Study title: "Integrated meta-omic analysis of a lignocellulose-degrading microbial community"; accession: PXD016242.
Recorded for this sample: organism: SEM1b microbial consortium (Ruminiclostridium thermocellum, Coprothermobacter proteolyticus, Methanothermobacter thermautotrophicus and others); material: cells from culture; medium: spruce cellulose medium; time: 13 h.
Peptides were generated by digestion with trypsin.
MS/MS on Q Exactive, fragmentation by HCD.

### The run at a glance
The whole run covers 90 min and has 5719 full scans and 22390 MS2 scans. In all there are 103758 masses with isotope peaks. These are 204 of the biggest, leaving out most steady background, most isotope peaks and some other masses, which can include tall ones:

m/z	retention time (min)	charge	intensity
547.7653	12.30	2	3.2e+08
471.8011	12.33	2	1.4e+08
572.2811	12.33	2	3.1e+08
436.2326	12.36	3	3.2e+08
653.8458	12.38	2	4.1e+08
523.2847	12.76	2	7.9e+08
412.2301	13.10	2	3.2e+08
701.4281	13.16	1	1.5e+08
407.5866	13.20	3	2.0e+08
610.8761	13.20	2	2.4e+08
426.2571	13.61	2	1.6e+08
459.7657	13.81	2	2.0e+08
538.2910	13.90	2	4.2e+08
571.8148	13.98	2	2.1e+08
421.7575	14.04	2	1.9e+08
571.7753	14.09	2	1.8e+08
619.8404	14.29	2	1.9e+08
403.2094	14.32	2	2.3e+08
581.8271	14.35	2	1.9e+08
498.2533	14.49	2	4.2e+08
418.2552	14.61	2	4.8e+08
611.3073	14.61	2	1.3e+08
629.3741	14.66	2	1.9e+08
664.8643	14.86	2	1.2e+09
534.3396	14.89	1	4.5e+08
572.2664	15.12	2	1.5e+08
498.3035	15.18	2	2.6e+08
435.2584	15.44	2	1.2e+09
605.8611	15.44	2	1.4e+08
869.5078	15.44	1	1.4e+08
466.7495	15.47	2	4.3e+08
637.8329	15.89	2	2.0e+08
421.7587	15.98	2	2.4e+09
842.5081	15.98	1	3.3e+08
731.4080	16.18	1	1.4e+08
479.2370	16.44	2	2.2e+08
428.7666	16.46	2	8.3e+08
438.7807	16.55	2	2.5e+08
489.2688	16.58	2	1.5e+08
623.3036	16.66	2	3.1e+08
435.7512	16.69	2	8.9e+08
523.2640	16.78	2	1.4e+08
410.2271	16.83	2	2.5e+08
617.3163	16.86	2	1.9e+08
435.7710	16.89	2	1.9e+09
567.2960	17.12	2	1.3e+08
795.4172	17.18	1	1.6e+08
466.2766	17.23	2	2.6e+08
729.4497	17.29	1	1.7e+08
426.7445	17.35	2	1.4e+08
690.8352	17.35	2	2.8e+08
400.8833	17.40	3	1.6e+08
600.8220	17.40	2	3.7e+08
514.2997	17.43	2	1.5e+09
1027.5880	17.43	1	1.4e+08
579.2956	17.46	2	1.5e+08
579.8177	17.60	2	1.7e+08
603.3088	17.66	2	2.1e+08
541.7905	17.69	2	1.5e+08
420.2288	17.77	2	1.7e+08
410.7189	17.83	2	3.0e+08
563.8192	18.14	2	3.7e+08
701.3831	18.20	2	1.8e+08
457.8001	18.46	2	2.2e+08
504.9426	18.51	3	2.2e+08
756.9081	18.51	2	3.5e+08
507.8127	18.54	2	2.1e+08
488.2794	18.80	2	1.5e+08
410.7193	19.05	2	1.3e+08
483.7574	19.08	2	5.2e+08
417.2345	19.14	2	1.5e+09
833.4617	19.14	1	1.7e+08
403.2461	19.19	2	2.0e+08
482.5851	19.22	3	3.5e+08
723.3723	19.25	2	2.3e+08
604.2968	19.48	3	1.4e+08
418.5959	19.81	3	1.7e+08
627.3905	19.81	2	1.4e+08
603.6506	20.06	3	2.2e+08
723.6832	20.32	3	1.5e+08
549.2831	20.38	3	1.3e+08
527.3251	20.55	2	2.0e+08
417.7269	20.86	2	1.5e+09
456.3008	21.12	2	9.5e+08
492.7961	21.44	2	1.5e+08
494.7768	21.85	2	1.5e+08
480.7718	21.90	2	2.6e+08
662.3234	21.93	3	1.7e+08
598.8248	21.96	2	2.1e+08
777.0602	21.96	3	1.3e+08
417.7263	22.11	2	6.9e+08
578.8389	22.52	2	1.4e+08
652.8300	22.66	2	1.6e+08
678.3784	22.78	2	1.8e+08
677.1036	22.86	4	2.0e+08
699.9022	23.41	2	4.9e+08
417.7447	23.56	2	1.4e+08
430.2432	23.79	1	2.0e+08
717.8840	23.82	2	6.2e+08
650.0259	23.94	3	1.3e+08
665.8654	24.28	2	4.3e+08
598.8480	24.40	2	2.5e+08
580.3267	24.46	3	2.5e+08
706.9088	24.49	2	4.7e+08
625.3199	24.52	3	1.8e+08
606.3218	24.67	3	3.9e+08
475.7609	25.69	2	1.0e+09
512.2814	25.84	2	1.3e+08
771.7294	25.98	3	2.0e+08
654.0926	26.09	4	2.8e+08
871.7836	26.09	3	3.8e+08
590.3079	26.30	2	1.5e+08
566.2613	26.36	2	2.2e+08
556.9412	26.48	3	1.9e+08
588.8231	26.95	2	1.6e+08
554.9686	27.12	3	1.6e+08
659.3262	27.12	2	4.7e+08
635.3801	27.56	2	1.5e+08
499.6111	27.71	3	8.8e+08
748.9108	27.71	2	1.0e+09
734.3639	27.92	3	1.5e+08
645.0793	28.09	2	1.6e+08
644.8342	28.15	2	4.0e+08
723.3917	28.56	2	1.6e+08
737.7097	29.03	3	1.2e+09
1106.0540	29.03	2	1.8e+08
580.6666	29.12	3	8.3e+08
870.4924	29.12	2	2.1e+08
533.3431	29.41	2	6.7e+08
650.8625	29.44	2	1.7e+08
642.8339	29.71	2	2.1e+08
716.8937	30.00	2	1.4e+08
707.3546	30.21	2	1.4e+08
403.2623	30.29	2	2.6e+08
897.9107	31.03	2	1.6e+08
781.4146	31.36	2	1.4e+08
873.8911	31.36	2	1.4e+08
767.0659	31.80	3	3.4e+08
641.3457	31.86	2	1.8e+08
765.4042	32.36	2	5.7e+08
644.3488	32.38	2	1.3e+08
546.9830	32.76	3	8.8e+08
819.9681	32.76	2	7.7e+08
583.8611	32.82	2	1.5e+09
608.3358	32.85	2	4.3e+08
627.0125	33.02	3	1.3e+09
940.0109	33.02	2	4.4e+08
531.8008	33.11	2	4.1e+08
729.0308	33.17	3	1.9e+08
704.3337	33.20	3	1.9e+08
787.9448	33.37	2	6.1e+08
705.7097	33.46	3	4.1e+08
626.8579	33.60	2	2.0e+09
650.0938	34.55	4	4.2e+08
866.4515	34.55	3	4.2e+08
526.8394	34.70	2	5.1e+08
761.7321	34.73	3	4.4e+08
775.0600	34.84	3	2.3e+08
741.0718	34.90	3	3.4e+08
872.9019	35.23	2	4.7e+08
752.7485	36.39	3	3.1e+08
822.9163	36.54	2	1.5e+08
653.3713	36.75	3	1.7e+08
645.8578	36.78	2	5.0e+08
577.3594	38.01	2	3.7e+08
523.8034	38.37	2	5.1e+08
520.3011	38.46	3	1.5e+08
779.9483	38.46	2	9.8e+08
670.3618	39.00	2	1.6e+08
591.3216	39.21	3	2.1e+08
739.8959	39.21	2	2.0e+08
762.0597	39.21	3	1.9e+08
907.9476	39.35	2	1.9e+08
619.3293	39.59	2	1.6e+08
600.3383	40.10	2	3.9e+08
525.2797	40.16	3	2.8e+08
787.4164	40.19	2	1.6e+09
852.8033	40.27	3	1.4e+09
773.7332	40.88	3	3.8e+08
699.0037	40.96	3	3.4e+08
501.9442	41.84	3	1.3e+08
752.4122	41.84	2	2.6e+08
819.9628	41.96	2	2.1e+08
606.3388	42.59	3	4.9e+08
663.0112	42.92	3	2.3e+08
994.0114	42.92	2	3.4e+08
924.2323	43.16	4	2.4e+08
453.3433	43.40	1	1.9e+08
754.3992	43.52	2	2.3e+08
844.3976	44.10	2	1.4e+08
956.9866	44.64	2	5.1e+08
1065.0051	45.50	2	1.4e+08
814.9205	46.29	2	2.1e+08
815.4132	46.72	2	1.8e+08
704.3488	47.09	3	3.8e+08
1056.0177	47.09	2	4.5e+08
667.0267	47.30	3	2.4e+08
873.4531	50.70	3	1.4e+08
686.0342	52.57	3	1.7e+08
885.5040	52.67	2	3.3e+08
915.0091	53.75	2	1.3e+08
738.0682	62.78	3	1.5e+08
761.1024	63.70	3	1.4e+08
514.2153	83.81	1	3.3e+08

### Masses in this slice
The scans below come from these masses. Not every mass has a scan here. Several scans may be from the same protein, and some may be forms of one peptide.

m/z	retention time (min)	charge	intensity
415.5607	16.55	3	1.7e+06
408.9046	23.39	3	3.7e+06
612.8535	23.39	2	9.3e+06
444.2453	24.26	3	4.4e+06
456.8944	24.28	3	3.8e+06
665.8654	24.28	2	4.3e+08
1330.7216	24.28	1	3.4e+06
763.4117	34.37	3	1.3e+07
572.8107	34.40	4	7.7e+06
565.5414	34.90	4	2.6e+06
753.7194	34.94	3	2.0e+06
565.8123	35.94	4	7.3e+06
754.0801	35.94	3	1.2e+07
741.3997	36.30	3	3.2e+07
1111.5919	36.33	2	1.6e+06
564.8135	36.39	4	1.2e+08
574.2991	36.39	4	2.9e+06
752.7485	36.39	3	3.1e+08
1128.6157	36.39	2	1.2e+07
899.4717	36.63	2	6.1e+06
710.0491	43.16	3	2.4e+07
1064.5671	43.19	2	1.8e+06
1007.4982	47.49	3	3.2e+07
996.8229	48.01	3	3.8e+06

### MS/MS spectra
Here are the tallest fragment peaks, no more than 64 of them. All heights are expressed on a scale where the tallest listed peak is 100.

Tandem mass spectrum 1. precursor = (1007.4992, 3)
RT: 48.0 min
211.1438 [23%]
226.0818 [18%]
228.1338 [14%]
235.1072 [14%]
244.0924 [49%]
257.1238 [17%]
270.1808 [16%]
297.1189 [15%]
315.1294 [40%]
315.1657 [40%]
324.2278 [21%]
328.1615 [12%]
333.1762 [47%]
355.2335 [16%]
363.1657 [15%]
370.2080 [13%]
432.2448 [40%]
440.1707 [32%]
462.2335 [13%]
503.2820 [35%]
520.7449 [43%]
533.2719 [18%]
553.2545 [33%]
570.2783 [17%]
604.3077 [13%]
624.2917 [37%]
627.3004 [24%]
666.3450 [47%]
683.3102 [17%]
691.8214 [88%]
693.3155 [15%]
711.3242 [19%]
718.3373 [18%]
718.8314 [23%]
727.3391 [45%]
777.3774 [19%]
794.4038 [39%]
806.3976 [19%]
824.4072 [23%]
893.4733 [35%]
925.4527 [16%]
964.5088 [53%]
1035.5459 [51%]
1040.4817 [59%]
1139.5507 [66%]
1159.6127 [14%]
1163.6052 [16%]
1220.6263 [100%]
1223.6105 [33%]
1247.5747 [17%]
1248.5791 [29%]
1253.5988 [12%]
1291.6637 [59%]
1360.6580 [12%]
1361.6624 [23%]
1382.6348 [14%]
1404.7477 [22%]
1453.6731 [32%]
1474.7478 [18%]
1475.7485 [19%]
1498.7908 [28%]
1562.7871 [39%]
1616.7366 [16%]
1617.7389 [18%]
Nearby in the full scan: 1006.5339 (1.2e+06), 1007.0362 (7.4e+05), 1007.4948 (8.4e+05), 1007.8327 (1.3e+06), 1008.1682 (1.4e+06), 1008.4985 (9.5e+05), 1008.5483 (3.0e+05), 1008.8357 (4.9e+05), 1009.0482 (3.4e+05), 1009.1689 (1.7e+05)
Annotated peaks:
  333.18 y3 +EGK
  432.24 y4 +V
  503.28 y5 +A
  666.35 y6 +Y
  794.40 y7 +Q
  893.47 y8 +V
  964.51 y9 +A
  1035.55 y10 +A
  1163.61 y11 +Q
  1220.63 y12 +G
  1291.66 y13 +A
  1404.75 y14 +L
  553.25 b5
  624.29 b6 +A
  711.32 b7 +S
  824.41 b8 +L
  925.45 b9 +T
  1040.48 b10 +D
  520.74 b10++
  1139.55 b11 +V
  570.28 b11++
  1253.60 b12 +N
  627.30 b12++
  1382.63 b13 +E
  691.82 b13++
  1453.67 b14 +A
  727.34 b14++
  1616.74 b15 +Y
  315.17 y3-H2O
  777.38 y7-NH3
  693.32 b7-H2O
  806.40 b8-H2O
  683.31 b13-NH3++
  718.34 b14-H2O++
  718.83 b14-NH3++
  226.08 int. NE-H2O
  228.13 int. VQ
  235.11 int. AY
  244.09 int. NE
  257.12 int. AGQ
  297.12 int. NEA-H2O
  315.13 int. NEA
  328.16 int. AGQA
  363.17 int. QYA
  370.21 int. LAGQ
  462.23 int. AVQY
  1617.74 b15 isotope
Suggested sequence: C(+71.04)AAHVASLTDVNEAYLAGQAAVQYAVEGK
Est. probability: 0.70
Other contenders: -

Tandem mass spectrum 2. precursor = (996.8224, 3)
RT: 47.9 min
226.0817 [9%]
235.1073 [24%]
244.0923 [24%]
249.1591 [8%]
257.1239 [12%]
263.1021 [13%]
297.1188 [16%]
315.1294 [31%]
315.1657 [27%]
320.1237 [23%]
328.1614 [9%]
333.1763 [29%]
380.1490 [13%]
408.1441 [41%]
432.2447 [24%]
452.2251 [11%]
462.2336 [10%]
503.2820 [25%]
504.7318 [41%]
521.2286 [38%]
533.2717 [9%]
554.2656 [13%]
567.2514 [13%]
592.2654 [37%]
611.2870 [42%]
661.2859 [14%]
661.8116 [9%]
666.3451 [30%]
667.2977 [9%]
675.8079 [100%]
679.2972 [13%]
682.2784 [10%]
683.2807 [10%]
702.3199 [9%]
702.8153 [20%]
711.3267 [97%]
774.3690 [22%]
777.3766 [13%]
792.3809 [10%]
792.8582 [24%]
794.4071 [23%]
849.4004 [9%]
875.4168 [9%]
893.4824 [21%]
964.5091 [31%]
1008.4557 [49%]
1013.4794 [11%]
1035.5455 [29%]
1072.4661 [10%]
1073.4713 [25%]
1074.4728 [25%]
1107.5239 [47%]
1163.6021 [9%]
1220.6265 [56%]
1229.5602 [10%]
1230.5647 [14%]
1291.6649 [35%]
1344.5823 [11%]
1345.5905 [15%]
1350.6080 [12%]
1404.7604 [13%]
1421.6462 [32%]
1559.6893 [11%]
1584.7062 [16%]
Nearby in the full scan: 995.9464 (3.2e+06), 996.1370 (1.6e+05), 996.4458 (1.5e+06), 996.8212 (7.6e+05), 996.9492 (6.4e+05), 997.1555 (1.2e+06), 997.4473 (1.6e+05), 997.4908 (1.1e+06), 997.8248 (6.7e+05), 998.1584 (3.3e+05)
Annotated peaks: none
Suggested sequence: unassigned

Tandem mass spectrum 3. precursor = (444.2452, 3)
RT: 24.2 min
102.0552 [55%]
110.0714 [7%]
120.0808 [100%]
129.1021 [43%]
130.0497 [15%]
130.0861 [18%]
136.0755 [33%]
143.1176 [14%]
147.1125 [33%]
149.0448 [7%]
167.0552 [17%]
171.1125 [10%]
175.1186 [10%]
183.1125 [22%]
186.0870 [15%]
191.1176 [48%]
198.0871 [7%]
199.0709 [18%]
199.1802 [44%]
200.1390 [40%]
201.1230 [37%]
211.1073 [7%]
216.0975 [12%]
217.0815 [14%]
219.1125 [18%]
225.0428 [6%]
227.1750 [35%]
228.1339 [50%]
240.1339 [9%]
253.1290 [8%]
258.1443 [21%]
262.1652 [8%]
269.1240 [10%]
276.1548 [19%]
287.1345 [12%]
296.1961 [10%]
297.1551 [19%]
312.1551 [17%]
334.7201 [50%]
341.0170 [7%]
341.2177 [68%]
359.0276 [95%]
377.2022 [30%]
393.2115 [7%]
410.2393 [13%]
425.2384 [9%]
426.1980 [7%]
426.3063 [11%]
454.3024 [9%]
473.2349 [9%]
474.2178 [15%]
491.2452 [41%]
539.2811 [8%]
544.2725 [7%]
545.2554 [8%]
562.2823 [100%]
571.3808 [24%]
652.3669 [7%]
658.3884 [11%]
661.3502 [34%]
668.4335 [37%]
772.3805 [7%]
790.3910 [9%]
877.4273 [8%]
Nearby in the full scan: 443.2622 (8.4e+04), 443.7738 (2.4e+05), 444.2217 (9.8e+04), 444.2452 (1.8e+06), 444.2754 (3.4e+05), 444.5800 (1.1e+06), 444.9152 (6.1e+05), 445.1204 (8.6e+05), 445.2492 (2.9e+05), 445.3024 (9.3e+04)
Annotated peaks:
  147.11 y1 +K
  276.15 y2 +E
  377.20 y3 +T
  491.25 y4 +N
  562.28 y5 +A
  661.35 y6 +V
  790.39 y7 +E
  877.43 y8 +S
  227.18 b2 +LL
  341.22 b3 +N
  454.30 b4 +L
  129.10 y1-H2O
  130.09 y1-NH3
  258.14 y2-H2O
  473.23 y4-H2O
  474.22 y4-NH3
  544.27 y5-H2O
  545.26 y5-NH3
  772.38 y7-H2O
  652.37 b6-H2O
  199.18 a2
  426.31 a4
  269.12 int. ANT-H2O
  287.13 int. ANT
  102.06 E immonium
Suggested sequence: LLNLSEVANTEK
Est. probability: 0.99
Other contenders: -

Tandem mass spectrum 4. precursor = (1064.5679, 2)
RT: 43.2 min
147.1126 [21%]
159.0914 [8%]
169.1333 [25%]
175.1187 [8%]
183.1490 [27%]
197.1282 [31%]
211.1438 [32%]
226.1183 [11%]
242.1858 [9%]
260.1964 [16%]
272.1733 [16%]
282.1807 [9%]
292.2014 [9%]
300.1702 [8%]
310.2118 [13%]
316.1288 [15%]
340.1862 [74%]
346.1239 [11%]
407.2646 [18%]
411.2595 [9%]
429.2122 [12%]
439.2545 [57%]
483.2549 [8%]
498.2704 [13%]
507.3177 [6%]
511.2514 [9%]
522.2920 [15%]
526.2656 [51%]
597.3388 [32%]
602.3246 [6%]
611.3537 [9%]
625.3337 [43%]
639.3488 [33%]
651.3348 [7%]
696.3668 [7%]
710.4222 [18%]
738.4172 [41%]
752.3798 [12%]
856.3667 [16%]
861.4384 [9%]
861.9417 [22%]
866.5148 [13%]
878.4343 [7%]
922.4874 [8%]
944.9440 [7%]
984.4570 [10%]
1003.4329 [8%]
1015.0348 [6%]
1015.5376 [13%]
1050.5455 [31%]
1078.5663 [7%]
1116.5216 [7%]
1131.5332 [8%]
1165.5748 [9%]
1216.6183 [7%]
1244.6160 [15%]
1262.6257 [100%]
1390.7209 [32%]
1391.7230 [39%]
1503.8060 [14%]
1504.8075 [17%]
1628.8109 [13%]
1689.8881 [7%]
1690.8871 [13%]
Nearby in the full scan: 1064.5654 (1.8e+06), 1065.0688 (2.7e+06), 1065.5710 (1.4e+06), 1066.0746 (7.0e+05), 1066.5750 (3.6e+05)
Annotated peaks:
  147.11 y1 +K
  260.20 y2 +I
  407.26 y3 +F
  522.29 y4 +D
  651.33 y5 +E
  752.38 y6 +T
  922.49 y8 +GL
  1050.55 y10 +GA
  1165.57 y11 +D
  1262.63 y12 +P
  1390.72 y13 +K
  1503.81 y14 +I
  1689.89 y15 +W
  1015.03 y18++ +PLE
  197.13 b2 +VP
  310.21 b3 +L
  439.25 b4 +E
  625.33 b5 +W
  738.42 b6 +I
  866.51 b7 +K
  861.44 b16++
  242.19 y2-H2O
  1244.62 y12-H2O
  292.20 b3-H2O
  169.13 a2
  411.26 a4
  597.34 a5
  710.42 a6
  183.15 int. PL-CO
  211.14 int. PL
  272.17 int. WI-CO
  300.17 int. WI
  316.13 int. EW
  340.19 int. PLE
  346.12 int. TED
  429.21 int. LEW
  511.25 int. PDGAGL
  526.27 int. PLEW
  639.35 int. PLEWI
  159.09 W immonium
  1015.54 y18++ isotope
  1391.72 y13 isotope
  1504.81 y14 isotope
  1690.89 y15 isotope
Suggested sequence: VPLEWIKPDGAGLTEDFIK
Est. probability: 0.99
Other contenders: -

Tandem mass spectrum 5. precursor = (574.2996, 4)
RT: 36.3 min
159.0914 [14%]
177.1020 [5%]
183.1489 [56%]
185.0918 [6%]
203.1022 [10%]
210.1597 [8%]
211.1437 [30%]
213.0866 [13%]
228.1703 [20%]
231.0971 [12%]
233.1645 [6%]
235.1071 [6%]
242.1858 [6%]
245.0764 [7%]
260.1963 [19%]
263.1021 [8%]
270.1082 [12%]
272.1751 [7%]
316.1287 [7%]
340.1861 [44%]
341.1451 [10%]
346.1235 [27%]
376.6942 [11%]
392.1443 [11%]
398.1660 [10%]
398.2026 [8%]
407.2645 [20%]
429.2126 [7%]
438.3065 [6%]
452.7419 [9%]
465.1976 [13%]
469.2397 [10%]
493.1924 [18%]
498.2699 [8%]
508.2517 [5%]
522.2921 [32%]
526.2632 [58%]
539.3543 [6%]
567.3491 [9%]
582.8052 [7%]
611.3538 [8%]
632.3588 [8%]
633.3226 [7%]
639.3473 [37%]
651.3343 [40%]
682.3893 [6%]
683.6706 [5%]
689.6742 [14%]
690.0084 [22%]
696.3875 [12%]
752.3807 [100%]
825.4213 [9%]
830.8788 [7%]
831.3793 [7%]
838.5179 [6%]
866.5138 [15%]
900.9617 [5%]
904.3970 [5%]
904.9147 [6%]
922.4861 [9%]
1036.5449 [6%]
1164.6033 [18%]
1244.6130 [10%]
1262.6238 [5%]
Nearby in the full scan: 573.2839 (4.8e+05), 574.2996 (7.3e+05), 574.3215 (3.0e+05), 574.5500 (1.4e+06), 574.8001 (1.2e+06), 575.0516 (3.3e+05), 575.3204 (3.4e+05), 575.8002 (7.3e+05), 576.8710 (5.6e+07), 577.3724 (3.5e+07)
Relative to scan 4, this peptide measures about 166.05 Da heavier. Shared peaks include scan 4's y2, y3, y4, y5, y6 and y8.
Annotated peaks:
  260.20 y2 +IK
  407.26 y3 +F
  522.29 y4 +D
  651.33 y5 +E
  752.38 y6 +T
  376.69 y6++
  922.49 y8 +GL
  689.67 y18+++
  228.17 b2 +KV
  438.31 b4 +PL
  567.35 b5 +E
  866.51 b7 +WI
  242.19 y2-H2O
  633.32 y5-H2O
  452.74 y8-H2O++
  210.16 b2-H2O
  211.14 b2-NH3
  539.35 a5
  838.52 a7
  340.19 int. PLE
  346.12 int. TED
  392.14 int. EDF
  429.21 int. LEW
  493.19 int. TEDF
  526.26 int. PLEW
  639.35 int. PLEWI
  159.09 W immonium
  690.01 y18+++ isotope
Suggested sequence: KVPLEWIKPDGAGLTEDFIK plus a calcium ion in place of two protons (+37.947 Da), site not determined
Est. probability: 0.90
Other contenders: -

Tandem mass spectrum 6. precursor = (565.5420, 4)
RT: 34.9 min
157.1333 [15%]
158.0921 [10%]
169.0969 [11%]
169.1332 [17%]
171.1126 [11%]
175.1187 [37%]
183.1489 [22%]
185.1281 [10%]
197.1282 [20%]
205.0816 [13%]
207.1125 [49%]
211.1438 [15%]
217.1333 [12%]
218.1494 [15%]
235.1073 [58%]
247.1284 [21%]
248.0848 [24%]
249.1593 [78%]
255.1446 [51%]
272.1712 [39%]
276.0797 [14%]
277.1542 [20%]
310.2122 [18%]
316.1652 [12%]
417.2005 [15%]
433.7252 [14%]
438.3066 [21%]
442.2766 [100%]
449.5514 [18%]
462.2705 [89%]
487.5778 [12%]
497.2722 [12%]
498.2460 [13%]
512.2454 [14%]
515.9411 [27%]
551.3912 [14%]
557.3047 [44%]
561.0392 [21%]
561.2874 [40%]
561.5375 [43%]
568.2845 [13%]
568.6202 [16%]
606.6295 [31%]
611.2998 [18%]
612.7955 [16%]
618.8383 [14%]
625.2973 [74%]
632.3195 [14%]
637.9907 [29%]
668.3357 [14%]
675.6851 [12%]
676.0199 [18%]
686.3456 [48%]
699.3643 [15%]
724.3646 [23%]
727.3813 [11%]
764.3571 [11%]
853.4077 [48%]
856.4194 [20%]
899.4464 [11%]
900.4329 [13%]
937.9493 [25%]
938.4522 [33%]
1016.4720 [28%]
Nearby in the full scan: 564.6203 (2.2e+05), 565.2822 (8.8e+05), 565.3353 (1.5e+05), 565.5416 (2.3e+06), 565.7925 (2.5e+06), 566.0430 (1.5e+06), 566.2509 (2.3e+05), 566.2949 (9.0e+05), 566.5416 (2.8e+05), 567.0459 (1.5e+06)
Annotated peaks:
  175.12 y1 +R
  272.17 y2 +P
  442.28 y4 +GL
  557.30 y5 +D
  686.35 y6 +E
  497.27 y9++ +PPI
  618.84 y11++ +SR
  637.99 y17+++
  675.69 y18+++ +L
  699.36 y19+++ +A
  235.11 b2 +YA
  937.95 b17++
  158.09 y1-NH3
  255.14 y2-NH3
  668.34 y6-H2O
  899.45 y16-NH3++
  625.30 b11-NH3++
  900.43 b16-H2O++
  207.11 a2
  561.04 prec-H2O++++
  561.29 prec-NH3++++
  157.13 int. AL-CO
  171.11 int. GL
  183.15 int. LP-CO
  185.13 int. AL
  211.14 int. LP
  561.54 prec-NH3++++ isotope
  676.02 y18+++ isotope
  938.45 b17++ isotope
Suggested sequence: YALPLIQGESRPPIEDGLPR with a calcium ion in place of two protons (+37.947 Da) (unlocalised)
Est. probability: 0.90
Other contenders: -

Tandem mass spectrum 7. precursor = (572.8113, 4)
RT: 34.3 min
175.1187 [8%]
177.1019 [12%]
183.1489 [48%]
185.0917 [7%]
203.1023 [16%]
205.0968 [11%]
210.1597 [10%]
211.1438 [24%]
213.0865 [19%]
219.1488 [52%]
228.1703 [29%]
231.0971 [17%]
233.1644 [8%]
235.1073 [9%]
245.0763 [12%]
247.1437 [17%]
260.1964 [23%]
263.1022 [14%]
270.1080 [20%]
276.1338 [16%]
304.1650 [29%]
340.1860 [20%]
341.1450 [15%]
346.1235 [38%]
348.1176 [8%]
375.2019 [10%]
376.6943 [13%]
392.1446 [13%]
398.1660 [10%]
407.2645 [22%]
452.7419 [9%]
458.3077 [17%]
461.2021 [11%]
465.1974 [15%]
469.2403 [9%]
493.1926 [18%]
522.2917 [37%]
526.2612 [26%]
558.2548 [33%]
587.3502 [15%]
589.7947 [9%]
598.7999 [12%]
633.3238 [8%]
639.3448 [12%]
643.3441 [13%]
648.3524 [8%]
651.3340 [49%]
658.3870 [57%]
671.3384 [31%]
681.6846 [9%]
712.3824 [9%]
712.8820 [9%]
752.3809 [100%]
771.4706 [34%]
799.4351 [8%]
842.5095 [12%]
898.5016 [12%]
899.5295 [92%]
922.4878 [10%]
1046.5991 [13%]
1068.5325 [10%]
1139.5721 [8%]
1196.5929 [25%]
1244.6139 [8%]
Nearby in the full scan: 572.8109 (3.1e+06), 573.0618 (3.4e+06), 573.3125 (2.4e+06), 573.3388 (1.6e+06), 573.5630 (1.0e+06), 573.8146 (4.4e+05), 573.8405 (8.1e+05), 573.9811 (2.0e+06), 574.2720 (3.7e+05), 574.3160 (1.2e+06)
Against scan 5, this peptide measures about 5.95 Da lighter. Shared peaks include scan 5's b2, y2, y3, y4, y5, y6, y6++ and y8.
Annotated peaks:
  260.20 y2 +IK
  407.26 y3 +F
  522.29 y4 +D
  651.33 y5 +E
  752.38 y6 +T
  376.69 y6++
  922.49 y8 +GL
  228.17 b2 +KV
  898.50 b7
  648.35 b11++
  712.38 b13++ +AG
  633.32 y5-H2O
  452.74 y8-H2O++
  1244.61 y12-H2O
  210.16 b2-H2O
  211.14 b2-NH3
  639.34 b11-H2O++
  270.11 int. PDG
  340.19 int. PLE
  341.15 int. PDGA
  346.12 int. TED
  392.14 int. EDF
  398.17 int. PDGAG
  461.20 int. LEW(+31.99)
  493.19 int. TEDF
  558.25 int. PLEW(+31.99)
  671.34 int. PLEW(+31.99)I
  799.44 int. PLEW(+31.99)IK
  712.88 b13++ isotope
Suggested sequence: KVPLEW(+31.99)IKPDGAGLTEDFIK
Est. probability: 0.80
Other contenders: -

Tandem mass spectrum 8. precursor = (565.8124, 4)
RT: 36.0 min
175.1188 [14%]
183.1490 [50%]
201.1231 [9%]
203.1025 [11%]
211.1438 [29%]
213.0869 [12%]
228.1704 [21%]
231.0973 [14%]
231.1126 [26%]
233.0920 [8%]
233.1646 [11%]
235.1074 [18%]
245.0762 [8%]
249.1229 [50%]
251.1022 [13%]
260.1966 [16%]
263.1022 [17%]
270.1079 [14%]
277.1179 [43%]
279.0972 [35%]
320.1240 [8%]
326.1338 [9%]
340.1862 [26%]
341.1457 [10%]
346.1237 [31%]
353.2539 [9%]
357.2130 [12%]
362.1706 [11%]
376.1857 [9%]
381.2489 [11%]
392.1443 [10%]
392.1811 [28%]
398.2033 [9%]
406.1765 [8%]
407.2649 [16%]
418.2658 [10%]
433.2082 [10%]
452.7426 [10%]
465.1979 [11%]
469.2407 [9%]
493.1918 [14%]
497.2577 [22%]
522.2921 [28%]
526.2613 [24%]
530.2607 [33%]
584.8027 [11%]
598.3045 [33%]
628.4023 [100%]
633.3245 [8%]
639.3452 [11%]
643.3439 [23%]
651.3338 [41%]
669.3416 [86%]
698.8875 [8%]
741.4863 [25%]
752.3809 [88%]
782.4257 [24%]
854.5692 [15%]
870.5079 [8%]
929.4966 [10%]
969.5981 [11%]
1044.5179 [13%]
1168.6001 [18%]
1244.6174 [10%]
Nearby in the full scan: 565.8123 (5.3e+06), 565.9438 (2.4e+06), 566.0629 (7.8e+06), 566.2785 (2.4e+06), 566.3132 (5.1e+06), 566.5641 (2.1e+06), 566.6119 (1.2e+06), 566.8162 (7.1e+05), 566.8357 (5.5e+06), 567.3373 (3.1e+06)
Annotated peaks:
  260.20 y2 +IK
  407.26 y3 +F
  522.29 y4 +D
  651.33 y5 +E
  752.38 y6 +T
  228.17 b2 +KV
  870.51 b7
  633.32 y5-H2O
  452.74 y8-H2O++
  1244.62 y12-H2O
  211.14 b2-NH3
  270.11 int. PDG
  340.19 int. PLE
  341.15 int. PDGA
  346.12 int. TED
  376.19 int. DFI
  392.14 int. EDF
  398.20 int. KPDG
  433.21 int. LEW(+3.99)
  493.19 int. TEDF
  530.26 int. PLEW(+3.99)
  643.34 int. PLEW(+3.99)I
Suggested sequence: KVPLEW(+3.99)IKPDGAGLTEDFIK
Est. probability: 0.35
Other contenders: -

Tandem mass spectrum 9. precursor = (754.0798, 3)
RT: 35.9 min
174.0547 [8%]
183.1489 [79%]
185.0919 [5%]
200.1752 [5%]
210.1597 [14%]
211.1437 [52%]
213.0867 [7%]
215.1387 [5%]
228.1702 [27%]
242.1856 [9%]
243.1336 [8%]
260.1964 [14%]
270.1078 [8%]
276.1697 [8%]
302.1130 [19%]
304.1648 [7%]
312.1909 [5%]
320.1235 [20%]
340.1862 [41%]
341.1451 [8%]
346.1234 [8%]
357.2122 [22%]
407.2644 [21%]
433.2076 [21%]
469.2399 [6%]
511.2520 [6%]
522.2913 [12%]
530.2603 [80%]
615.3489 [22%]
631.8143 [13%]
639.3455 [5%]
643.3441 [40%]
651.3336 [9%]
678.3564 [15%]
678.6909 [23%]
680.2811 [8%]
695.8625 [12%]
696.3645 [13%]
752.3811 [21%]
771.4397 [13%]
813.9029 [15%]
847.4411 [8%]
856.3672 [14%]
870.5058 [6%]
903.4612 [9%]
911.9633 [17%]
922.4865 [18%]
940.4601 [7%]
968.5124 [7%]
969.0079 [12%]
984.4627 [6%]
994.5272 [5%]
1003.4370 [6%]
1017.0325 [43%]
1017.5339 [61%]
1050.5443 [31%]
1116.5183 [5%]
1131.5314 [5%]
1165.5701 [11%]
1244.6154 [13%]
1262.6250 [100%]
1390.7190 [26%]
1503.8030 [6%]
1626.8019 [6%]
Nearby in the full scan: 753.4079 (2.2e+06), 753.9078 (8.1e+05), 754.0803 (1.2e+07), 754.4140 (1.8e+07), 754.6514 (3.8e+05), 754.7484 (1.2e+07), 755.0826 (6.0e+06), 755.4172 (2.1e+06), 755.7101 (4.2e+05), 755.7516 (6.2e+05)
Against scan 5, the neutral mass is about 33.95 Da lighter. Recurring here: scan 5's b2, y2, y3, y4, y5, y6 and y8. Shifted by that mass, divided by the ion's charge: scan 5's y18+++ to 678.36.
Annotated peaks:
  260.20 y2 +IK
  407.26 y3 +F
  522.29 y4 +D
  651.33 y5 +E
  752.38 y6 +T
  922.49 y8 +GL
  1050.54 y10 +GA
  1165.57 y11 +D
  1262.63 y12 +P
  631.81 y12++
  1390.72 y13 +K
  695.86 y13++
  1503.80 y14 +I
  847.44 y15++ +W(+3.99)
  911.96 y16++ +E
  968.51 y17++ +L
  1017.03 y18++ +P
  678.36 y18+++
  228.17 b2 +KV
  870.51 b7
  242.19 y2-H2O
  1244.62 y12-H2O
  210.16 b2-H2O
  211.14 b2-NH3
  200.18 a2
  185.09 int. PD-CO
  213.09 int. PD
  215.14 int. LT
  243.13 int. LE
  270.11 int. PDG
  276.17 int. W(+3.99)I-CO
  302.11 int. EW(+3.99)-H2O
  304.16 int. W(+3.99)I
  320.12 int. EW(+3.99)
  340.19 int. PLE
  341.15 int. PDGA
  346.12 int. TED
  433.21 int. LEW(+3.99)
  511.25 int. PDGAGL
  530.26 int. PLEW(+3.99)
  643.34 int. PLEW(+3.99)I
  771.44 int. PLEW(+3.99)IK
  678.69 y18+++ isotope
  696.36 y13++ isotope
  969.01 y17++ isotope
  1017.53 y18++ isotope
Suggested sequence: KVPLEW(+3.99)IKPDGAGLTEDFIK
Est. probability: 0.90
Other contenders: -

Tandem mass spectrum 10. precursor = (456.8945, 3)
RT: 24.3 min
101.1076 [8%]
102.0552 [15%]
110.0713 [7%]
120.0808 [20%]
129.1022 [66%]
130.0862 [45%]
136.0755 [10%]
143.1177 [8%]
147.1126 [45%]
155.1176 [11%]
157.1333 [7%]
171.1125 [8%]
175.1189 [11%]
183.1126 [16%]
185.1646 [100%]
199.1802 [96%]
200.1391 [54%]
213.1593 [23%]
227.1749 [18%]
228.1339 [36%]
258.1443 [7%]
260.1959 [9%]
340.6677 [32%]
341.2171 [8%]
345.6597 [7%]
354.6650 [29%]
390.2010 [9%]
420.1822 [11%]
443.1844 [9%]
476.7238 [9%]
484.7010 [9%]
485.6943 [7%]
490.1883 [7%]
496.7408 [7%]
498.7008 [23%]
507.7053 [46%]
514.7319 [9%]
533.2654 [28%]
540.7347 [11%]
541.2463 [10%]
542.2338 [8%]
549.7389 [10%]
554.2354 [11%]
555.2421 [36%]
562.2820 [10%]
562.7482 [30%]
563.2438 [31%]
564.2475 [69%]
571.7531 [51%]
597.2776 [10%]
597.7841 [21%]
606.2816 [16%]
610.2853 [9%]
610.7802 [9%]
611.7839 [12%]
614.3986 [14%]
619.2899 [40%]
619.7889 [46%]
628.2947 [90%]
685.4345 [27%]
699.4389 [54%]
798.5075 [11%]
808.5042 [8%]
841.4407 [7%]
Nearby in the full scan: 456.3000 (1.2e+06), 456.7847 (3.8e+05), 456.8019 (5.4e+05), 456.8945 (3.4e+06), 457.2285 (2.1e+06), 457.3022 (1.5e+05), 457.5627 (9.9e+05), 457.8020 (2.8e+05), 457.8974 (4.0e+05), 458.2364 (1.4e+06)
Annotated peaks:
  147.11 y1 +K
  562.28 y5
  514.73 y9++
  571.75 y10++ +N
  628.29 y11++ +L
  227.17 b2 +LL
  341.22 b3 +N
  129.10 y1-H2O
  130.09 y1-NH3
  258.14 y2-H2O
  562.75 y10-H2O++
  563.24 y10-NH3++
  619.29 y11-H2O++
  199.18 a2
  101.11 K immonium
  102.06 E immonium
  619.79 y11-H2O++ isotope
Suggested sequence: LLNLSEVANTEK plus a calcium ion in place of two protons (+37.947 Da), site not determined
Est. probability: 0.40
Other contenders: -

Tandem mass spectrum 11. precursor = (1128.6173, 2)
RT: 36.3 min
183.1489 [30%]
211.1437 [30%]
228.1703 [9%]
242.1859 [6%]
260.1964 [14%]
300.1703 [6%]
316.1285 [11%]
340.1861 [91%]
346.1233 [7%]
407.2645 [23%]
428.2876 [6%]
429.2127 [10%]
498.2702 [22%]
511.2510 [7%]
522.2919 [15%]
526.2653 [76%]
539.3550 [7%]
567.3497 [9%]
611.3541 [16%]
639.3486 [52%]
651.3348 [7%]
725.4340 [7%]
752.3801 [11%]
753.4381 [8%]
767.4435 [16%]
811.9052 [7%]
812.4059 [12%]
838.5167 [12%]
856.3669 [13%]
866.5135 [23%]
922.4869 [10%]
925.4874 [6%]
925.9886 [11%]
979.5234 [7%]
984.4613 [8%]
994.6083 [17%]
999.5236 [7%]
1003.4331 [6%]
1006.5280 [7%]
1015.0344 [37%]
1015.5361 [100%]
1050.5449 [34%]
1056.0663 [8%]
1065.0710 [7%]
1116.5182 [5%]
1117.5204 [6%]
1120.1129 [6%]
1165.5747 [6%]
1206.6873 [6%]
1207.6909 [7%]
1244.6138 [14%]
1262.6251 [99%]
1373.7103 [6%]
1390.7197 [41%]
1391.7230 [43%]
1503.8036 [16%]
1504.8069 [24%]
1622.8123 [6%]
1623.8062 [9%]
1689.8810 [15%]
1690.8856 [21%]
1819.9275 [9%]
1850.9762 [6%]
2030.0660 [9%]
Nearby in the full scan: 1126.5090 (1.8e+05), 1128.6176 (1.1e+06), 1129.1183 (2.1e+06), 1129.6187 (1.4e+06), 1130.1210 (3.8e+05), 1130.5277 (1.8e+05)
Relative to scan 9, the neutral mass is about 4.00 Da lighter. Shared peaks include scan 9's y5, y6, y8, y10, y11, y12, y13 and y14. Shifted by that mass, divided by the ion's charge: scan 9's b7 to 866.51, y18++ to 1015.03.
Annotated peaks:
  260.20 y2 +IK
  407.26 y3 +F
  522.29 y4 +D
  651.33 y5 +E
  752.38 y6 +T
  922.49 y8 +GL
  1050.54 y10 +GA
  1165.57 y11 +D
  1262.63 y12 +P
  1390.72 y13 +K
  1503.80 y14 +I
  1689.88 y15 +W
  1015.03 y18++ +PLE
  228.17 b2 +KV
  567.35 b5 +PLE
  866.51 b7 +WI
  994.61 b8 +K
  1206.69 b10 +PD
  925.49 b17++
  242.19 y2-H2O
  1244.61 y12-H2O
  1006.53 y18-NH3++
  211.14 b2-NH3
  539.36 a5
  838.52 a7
  1120.11 prec-NH3++
  300.17 int. WI
  316.13 int. EW
  340.19 int. PLE
  346.12 int. TED
  429.21 int. LEW
  511.25 int. PDGAGL
  526.27 int. PLEW
  639.35 int. PLEWI
  767.44 int. PLEWIK
  925.99 b17++ isotope
  1207.69 b10 isotope
  1391.72 y13 isotope
  1504.81 y14 isotope
  1690.89 y15 isotope
Suggested sequence: KVPLEWIKPDGAGLTEDFIK
Est. probability: 0.99
Other contenders: -

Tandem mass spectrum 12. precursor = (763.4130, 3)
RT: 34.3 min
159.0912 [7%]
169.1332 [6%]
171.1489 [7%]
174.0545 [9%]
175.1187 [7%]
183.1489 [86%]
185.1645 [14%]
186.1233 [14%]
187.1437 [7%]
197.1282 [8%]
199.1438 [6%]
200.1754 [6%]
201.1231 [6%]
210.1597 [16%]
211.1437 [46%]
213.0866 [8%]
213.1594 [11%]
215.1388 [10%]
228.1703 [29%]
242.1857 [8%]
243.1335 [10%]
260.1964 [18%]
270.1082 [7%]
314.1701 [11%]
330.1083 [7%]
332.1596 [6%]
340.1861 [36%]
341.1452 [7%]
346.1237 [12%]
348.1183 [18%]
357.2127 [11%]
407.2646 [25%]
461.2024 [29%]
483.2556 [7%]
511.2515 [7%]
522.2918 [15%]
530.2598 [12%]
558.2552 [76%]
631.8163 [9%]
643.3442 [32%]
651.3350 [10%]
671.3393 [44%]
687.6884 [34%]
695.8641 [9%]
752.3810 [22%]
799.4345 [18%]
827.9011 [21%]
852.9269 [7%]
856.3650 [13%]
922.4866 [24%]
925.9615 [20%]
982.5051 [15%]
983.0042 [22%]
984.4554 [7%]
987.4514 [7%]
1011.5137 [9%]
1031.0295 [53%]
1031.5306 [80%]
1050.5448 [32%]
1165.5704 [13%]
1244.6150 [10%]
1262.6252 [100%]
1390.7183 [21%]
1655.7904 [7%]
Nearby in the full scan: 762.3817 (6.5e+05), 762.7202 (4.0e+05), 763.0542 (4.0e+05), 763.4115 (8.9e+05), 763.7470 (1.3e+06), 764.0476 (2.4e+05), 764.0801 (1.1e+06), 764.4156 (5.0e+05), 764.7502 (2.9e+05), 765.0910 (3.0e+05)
Against scan 11, this peptide measures about 32.00 Da heavier. Recurring here: that scan's y4, y5, y6, y8, y10, y11, y12 and y13. Moved by the same mass, divided by the ion's charge: scan 11's y18++ to 1031.03.
Annotated peaks:
  260.20 y2 +IK
  407.26 y3 +F
  522.29 y4 +D
  651.34 y5 +E
  752.38 y6 +T
  922.49 y8 +GL
  1050.54 y10 +GA
  1165.57 y11 +D
  1262.63 y12 +P
  631.82 y12++
  1390.72 y13 +K
  695.86 y13++
  925.96 y16++ +EW(+31.99)I
  982.51 y17++ +L
  1031.03 y18++ +P
  687.69 y18+++
  228.17 b2 +KV
  242.19 y2-H2O
  1244.62 y12-H2O
  852.93 y15-NH3++
  210.16 b2-H2O
  211.14 b2-NH3
  200.18 a2
  169.13 int. VP-CO
  187.14 int. LT-CO
  197.13 int. VP
  213.09 int. PD
  215.14 int. LT
  243.13 int. LE
  270.11 int. PDG
  330.11 int. EW(+31.99)-H2O
  332.16 int. W(+31.99)I
  340.19 int. PLE
  341.15 int. PDGA
  346.12 int. TED
  348.12 int. EW(+31.99)
  461.20 int. LEW(+31.99)
  511.25 int. PDGAGL
  558.26 int. PLEW(+31.99)
  671.34 int. PLEW(+31.99)I
  799.43 int. PLEW(+31.99)IK
  159.09 W immonium
  983.00 y17++ isotope
  1031.53 y18++ isotope
Suggested sequence: KVPLEW(+31.99)IKPDGAGLTEDFIK
Est. probability: 0.85
Other contenders: -

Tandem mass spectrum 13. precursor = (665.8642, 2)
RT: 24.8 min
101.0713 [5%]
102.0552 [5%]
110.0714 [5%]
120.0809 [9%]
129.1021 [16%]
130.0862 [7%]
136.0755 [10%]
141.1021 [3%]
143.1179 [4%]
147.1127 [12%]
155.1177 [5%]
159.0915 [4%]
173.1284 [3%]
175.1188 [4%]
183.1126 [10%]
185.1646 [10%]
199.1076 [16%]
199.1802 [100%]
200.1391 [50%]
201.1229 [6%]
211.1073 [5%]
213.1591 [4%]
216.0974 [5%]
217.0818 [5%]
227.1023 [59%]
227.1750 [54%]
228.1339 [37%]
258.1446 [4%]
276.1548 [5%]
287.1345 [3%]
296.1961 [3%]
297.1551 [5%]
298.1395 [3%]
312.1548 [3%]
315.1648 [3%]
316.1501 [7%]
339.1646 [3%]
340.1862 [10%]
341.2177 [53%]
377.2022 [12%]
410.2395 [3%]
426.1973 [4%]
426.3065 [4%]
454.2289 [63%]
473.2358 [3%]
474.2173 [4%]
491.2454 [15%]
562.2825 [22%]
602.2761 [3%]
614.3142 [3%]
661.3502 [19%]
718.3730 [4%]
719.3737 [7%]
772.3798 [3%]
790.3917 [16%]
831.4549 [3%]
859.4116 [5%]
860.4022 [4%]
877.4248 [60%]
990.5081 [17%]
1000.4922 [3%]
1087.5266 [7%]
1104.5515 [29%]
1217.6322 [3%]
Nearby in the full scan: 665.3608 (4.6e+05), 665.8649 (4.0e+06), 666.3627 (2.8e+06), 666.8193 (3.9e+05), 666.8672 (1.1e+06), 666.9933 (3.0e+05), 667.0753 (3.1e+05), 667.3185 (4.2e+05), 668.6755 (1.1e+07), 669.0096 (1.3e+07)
The same neutral mass as scan 3, at another charge. The peaks in common include scan 3's y1, y2, y3, y4, y5, y6, y7 and y8.
Annotated peaks:
  147.11 y1 +K
  276.15 y2 +E
  377.20 y3 +T
  491.25 y4 +N
  562.28 y5 +A
  661.35 y6 +V
  790.39 y7 +E
  877.42 y8 +S
  990.51 y9 +L
  1104.55 y10 +N
  1217.63 y11 +L
  227.18 b2 +LL
  341.22 b3 +N
  129.10 y1-H2O
  130.09 y1-NH3
  258.14 y2-H2O
  473.24 y4-H2O
  474.22 y4-NH3
  772.38 y7-H2O
  859.41 y8-H2O
  860.40 y8-NH3
  1087.53 y10-NH3
  199.18 a2
  173.13 int. LS-CO
  183.11 int. LS-H2O
  200.14 int. LN-CO
  201.12 int. LS
  216.10 int. NT
  217.08 int. SE
  228.13 int. LN
  287.13 int. ANT
  297.16 int. NLS-H2O
  298.14 int. SEV-H2O
  315.16 int. NLS
  316.15 int. SEV
  102.06 E immonium
Suggested sequence: LLNLSEVANTEK
Est. probability: 0.99
Other contenders: -

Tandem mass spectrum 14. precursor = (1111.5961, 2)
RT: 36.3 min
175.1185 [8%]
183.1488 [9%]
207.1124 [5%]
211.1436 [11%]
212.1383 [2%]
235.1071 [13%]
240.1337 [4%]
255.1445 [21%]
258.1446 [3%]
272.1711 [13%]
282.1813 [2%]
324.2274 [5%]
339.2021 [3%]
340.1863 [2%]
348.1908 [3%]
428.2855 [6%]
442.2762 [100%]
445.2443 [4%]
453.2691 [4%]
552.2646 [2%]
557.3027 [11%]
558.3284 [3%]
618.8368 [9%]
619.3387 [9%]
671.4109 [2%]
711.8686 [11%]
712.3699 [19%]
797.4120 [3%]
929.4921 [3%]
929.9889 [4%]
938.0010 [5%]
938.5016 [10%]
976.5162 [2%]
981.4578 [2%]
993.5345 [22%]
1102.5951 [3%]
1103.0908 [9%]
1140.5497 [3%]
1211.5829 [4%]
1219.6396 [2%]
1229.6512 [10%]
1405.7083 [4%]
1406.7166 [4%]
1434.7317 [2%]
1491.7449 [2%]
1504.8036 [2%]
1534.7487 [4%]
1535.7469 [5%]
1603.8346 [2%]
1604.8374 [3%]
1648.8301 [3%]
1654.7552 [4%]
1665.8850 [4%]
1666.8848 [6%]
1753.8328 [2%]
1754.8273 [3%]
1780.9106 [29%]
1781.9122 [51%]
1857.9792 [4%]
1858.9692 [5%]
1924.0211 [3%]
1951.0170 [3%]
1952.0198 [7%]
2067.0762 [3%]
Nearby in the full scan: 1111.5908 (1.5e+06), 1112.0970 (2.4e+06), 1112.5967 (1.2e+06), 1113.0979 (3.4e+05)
Against scan 6, the neutral mass is about 36.96 Da lighter. The peaks in common include that scan's b2, y1, y2, y4, y5 and y11++.
Annotated peaks:
  175.12 y1 +R
  272.17 y2 +P
  442.28 y4 +GL
  557.30 y5 +D
  993.53 y9
  618.84 y11++ +SR
  711.87 y13++ +GE
  938.00 y17++
  235.11 b2 +YA
  348.19 b3 +L
  445.24 b4 +P
  558.33 b5 +L
  671.41 b6 +I
  1229.65 b11
  1665.89 b15
  1780.91 b16 +D
  1951.02 b18 +GL
  255.14 y2-NH3
  976.52 y9-NH3
  1219.64 y11-NH3
  1405.71 y13-NH3
  1534.75 y14-NH3
  1857.98 y17-NH3
  929.49 y17-NH3++
  1406.72 b13-NH3
  207.11 a2
  1102.60 prec-H2O++
  183.15 int. LP-CO
  211.14 int. LP
  282.18 int. ALP
  324.23 int. LPL
  340.19 int. PIE
  453.27 int. PLIQ(+0.98)
  552.26 int. PPIED
  619.34 y11++ isotope
  712.37 y13++ isotope
  929.99 y17-NH3++ isotope
  938.50 y17++ isotope
  1535.75 y14-NH3 isotope
  1666.88 b15 isotope
  1781.91 b16 isotope
  1858.97 y17-NH3 isotope
Suggested sequence: YALPLIQ(+0.98)GESRPPIEDGLPR
Est. probability: 0.99
Other contenders: -

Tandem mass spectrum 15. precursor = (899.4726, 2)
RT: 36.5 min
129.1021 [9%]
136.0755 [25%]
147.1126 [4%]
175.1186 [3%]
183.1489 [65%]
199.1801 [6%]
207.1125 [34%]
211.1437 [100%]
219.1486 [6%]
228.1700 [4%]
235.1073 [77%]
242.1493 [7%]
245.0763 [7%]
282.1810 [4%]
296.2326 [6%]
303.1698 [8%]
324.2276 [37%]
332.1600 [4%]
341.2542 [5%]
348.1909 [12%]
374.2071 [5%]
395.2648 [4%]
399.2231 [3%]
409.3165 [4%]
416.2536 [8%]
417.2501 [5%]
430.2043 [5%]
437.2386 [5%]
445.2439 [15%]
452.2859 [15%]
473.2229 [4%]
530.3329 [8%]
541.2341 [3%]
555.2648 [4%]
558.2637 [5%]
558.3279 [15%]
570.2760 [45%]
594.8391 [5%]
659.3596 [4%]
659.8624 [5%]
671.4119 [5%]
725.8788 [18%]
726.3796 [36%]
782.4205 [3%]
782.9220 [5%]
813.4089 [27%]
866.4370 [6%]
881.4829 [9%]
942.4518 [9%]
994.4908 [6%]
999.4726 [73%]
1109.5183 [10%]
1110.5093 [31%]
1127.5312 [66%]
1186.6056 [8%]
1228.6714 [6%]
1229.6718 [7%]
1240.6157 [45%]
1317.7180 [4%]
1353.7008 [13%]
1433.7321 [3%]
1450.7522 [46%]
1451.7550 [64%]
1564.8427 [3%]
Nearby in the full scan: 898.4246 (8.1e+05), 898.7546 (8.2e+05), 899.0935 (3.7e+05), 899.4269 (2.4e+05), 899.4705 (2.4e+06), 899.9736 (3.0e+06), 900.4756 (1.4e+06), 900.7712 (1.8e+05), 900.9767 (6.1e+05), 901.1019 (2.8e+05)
Compared with scan 14, this peptide measures about 424.25 Da lighter. Shared peaks include that scan's b2, b3, b4, b5 and b6. Shifted by that mass, divided by the ion's charge: that scan's y17++ to 725.88 (y13++ here).
Annotated peaks:
  473.22 y4
  570.28 y5 +P
  726.38 y6 +R
  813.41 y7 +S
  942.45 y8 +E
  999.47 y9 +G
  1127.53 y10 +Q
  1240.62 y11 +I
  1353.70 y12 +L
  1450.75 y13 +P
  725.88 y13++
  782.42 y14++ +L
  235.11 b2 +YA
  348.19 b3 +L
  445.24 b4 +P
  558.33 b5 +L
  671.41 b6 +I
  1228.67 b11
  245.08 y2-H2O
  1109.52 y10-H2O
  1110.51 y10-NH3
  555.26 y10-H2O++
  1433.73 y13-NH3
  207.11 a2
  417.25 a4
  530.33 a5
  183.15 int. LP-CO
  211.14 int. LP
  242.15 int. IQ
  282.18 int. ALP
  324.23 int. LPL
  395.26 int. ALPL
  430.20 int. GESR
  437.24 int. PPIE
  452.29 int. PLIQ
  136.08 Y immonium
  782.92 y14++ isotope
  1229.67 b11 isotope
  1451.76 y13 isotope
Suggested sequence: YALPLIQGESRPPIED
Est. probability: 0.99
Other contenders: -

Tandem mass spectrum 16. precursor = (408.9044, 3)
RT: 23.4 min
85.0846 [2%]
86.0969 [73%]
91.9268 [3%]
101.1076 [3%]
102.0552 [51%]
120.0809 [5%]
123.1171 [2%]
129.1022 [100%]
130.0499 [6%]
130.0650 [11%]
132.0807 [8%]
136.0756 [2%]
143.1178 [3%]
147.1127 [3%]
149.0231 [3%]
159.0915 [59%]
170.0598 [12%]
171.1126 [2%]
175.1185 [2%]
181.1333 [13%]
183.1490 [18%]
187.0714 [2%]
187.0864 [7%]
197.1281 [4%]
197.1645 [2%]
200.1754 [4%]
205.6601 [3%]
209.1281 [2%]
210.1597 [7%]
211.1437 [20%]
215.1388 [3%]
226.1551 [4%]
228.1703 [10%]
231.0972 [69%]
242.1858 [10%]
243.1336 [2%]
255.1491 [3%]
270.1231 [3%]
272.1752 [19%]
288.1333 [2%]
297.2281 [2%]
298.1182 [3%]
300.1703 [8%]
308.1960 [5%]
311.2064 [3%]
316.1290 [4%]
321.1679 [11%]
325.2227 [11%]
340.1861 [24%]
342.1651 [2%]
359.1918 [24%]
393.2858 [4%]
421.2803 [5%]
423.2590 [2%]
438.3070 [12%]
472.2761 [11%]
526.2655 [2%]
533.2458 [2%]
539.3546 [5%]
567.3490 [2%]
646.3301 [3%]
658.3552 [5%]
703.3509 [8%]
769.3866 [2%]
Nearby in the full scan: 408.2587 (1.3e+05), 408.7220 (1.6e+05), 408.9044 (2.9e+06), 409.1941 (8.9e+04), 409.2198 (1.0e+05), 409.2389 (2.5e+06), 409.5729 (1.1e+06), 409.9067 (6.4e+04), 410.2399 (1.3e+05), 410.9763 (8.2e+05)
Relative to scan 11, the neutral mass is about 1031.53 Da lighter. The peaks in common include scan 11's b2 and b5. Moved by the same mass: that scan's y12 to 231.10 (y2 here), y13 to 359.19 (y3 here), y14 to 472.28 (y4 here), y15 to 658.36 (y5 here).
Annotated peaks:
  231.10 y2 +PD
  359.19 y3 +K
  472.28 y4 +I
  658.36 y5 +W
  228.17 b2 +KV
  325.22 b3 +P
  438.31 b4 +L
  567.35 b5 +E
  342.17 y3-NH3
  321.17 y5-NH3++
  769.39 y6-H2O
  210.16 b2-H2O
  211.14 b2-NH3
  308.20 b3-NH3
  421.28 b4-NH3
  101.11 a1
  200.18 a2
  297.23 a3
  539.35 a5
  197.13 int. VP
  215.14 int. LE-CO
  226.16 int. KP
  242.19 int. IK
  243.13 int. LE
  272.18 int. WI-CO
  288.13 int. EW-CO
  298.12 int. EW-H2O
  300.17 int. WI
  316.13 int. EW
  340.19 int. PLE
  526.27 int. PLEW
  86.10 L/I immonium
  102.06 E immonium
  159.09 W immonium
Suggested sequence: KVPLEWIKPD
Est. probability: 0.99
Other contenders: -

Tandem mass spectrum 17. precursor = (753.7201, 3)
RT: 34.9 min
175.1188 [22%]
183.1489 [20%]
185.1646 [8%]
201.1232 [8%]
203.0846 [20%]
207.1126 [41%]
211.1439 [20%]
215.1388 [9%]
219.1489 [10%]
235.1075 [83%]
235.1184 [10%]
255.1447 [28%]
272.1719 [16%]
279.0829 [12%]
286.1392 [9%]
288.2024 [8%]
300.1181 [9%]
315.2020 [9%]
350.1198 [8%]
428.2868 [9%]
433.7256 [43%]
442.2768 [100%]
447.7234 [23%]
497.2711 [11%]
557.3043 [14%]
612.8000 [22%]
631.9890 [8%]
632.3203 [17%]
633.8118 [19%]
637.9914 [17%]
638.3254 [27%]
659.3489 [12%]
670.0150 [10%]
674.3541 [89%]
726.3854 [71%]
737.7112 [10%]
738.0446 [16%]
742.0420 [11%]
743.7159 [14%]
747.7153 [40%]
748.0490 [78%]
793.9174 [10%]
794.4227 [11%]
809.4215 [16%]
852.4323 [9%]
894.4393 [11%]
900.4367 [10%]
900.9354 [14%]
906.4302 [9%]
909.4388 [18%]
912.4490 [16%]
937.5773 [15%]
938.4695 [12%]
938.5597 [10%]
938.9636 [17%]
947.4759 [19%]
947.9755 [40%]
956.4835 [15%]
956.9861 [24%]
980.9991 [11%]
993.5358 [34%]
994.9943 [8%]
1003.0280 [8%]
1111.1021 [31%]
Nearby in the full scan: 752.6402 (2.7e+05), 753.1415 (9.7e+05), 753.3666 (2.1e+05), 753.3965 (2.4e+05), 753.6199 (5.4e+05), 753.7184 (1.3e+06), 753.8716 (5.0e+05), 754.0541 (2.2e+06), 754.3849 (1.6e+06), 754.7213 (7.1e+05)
Annotated peaks:
  175.12 y1 +R
  272.17 y2 +P
  442.28 y4 +GL
  557.30 y5 +D
  993.54 y9
  497.27 y9++
  956.48 y17++
  637.99 y17+++
  235.11 b2 +YA
  633.81 b11++
  909.44 b16++
  255.14 y2-NH3
  947.48 y17-H2O++
  947.98 y17-NH3++
  900.44 b16-H2O++
  900.94 b16-NH3++
  207.11 a2
  747.72 prec-H2O+++
  748.05 prec-NH3+++
  183.15 int. LP-CO
  211.14 int. LP
  286.14 int. DGL
  638.33 y17+++ isotope
  956.99 y17++ isotope
Suggested sequence: YALPLIQGESRPPIEDGLPR, carrying a calcium ion in place of two protons (+37.947 Da) at an undetermined site
Est. probability: 0.40
Other contenders: -

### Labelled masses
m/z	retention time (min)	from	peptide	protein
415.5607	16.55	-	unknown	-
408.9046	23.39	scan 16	KVPLEWIKPD	pfp
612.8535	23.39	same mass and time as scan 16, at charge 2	KVPLEWIKPD	pfp
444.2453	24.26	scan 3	LLNLSEVANTEK	pfp
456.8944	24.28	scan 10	LLNLSEVANTEK plus a calcium ion in place of two protons (+37.947 Da), site not determined (only a guess)	pfp, if the peptide is right
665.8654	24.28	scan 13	LLNLSEVANTEK	pfp
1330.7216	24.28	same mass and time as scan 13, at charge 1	LLNLSEVANTEK	pfp
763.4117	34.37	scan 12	KVPLEW(+31.99)IKPDGAGLTEDFIK	pfp
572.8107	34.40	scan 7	KVPLEW(+31.99)IKPDGAGLTEDFIK (uncertain)	pfp, if the peptide is right
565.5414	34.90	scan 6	YALPLIQGESRPPIEDGLPR with a calcium ion in place of two protons (+37.947 Da) (unlocalised)	pfp
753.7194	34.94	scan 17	YALPLIQGESRPPIEDGLPR with a calcium ion in place of two protons (+37.947 Da) (unlocalised) (only a guess)	pfp, if the peptide is right
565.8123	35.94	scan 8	KVPLEW(+3.99)IKPDGAGLTEDFIK (only a guess)	pfp, if the peptide is right
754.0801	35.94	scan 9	KVPLEW(+3.99)IKPDGAGLTEDFIK	pfp
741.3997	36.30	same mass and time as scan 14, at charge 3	YALPLIQ(+0.98)GESRPPIEDGLPR	pfp
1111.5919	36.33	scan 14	YALPLIQ(+0.98)GESRPPIEDGLPR	pfp
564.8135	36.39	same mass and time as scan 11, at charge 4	KVPLEWIKPDGAGLTEDFIK	pfp
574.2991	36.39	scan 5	KVPLEWIKPDGAGLTEDFIK + a calcium ion in place of two protons (+37.947 Da) (site open)	pfp
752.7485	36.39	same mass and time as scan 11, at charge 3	KVPLEWIKPDGAGLTEDFIK	pfp
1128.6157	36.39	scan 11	KVPLEWIKPDGAGLTEDFIK	pfp
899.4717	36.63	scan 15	YALPLIQGESRPPIED	pfp
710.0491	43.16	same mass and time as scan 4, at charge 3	VPLEWIKPDGAGLTEDFIK	pfp
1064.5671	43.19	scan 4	VPLEWIKPDGAGLTEDFIK	pfp
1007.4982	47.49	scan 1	C(+71.04)AAHVASLTDVNEAYLAGQAAVQYAVEGK (uncertain)	pfp, if the peptide is right
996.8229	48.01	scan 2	unknown	-

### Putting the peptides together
- Scans 3, 4, 5, 6, 9, 11, 12, 13, 14, 15 and 16: 6 peptides of Pyrophosphate--fructose 6-phosphate 1-phosphotransferase (pfp, A3DCA6, Acetivibrio thermocellus). These scans cover residues 353-404 of its 415 residues. Scans 1, 7, 8, 10 and 17 may belong here too.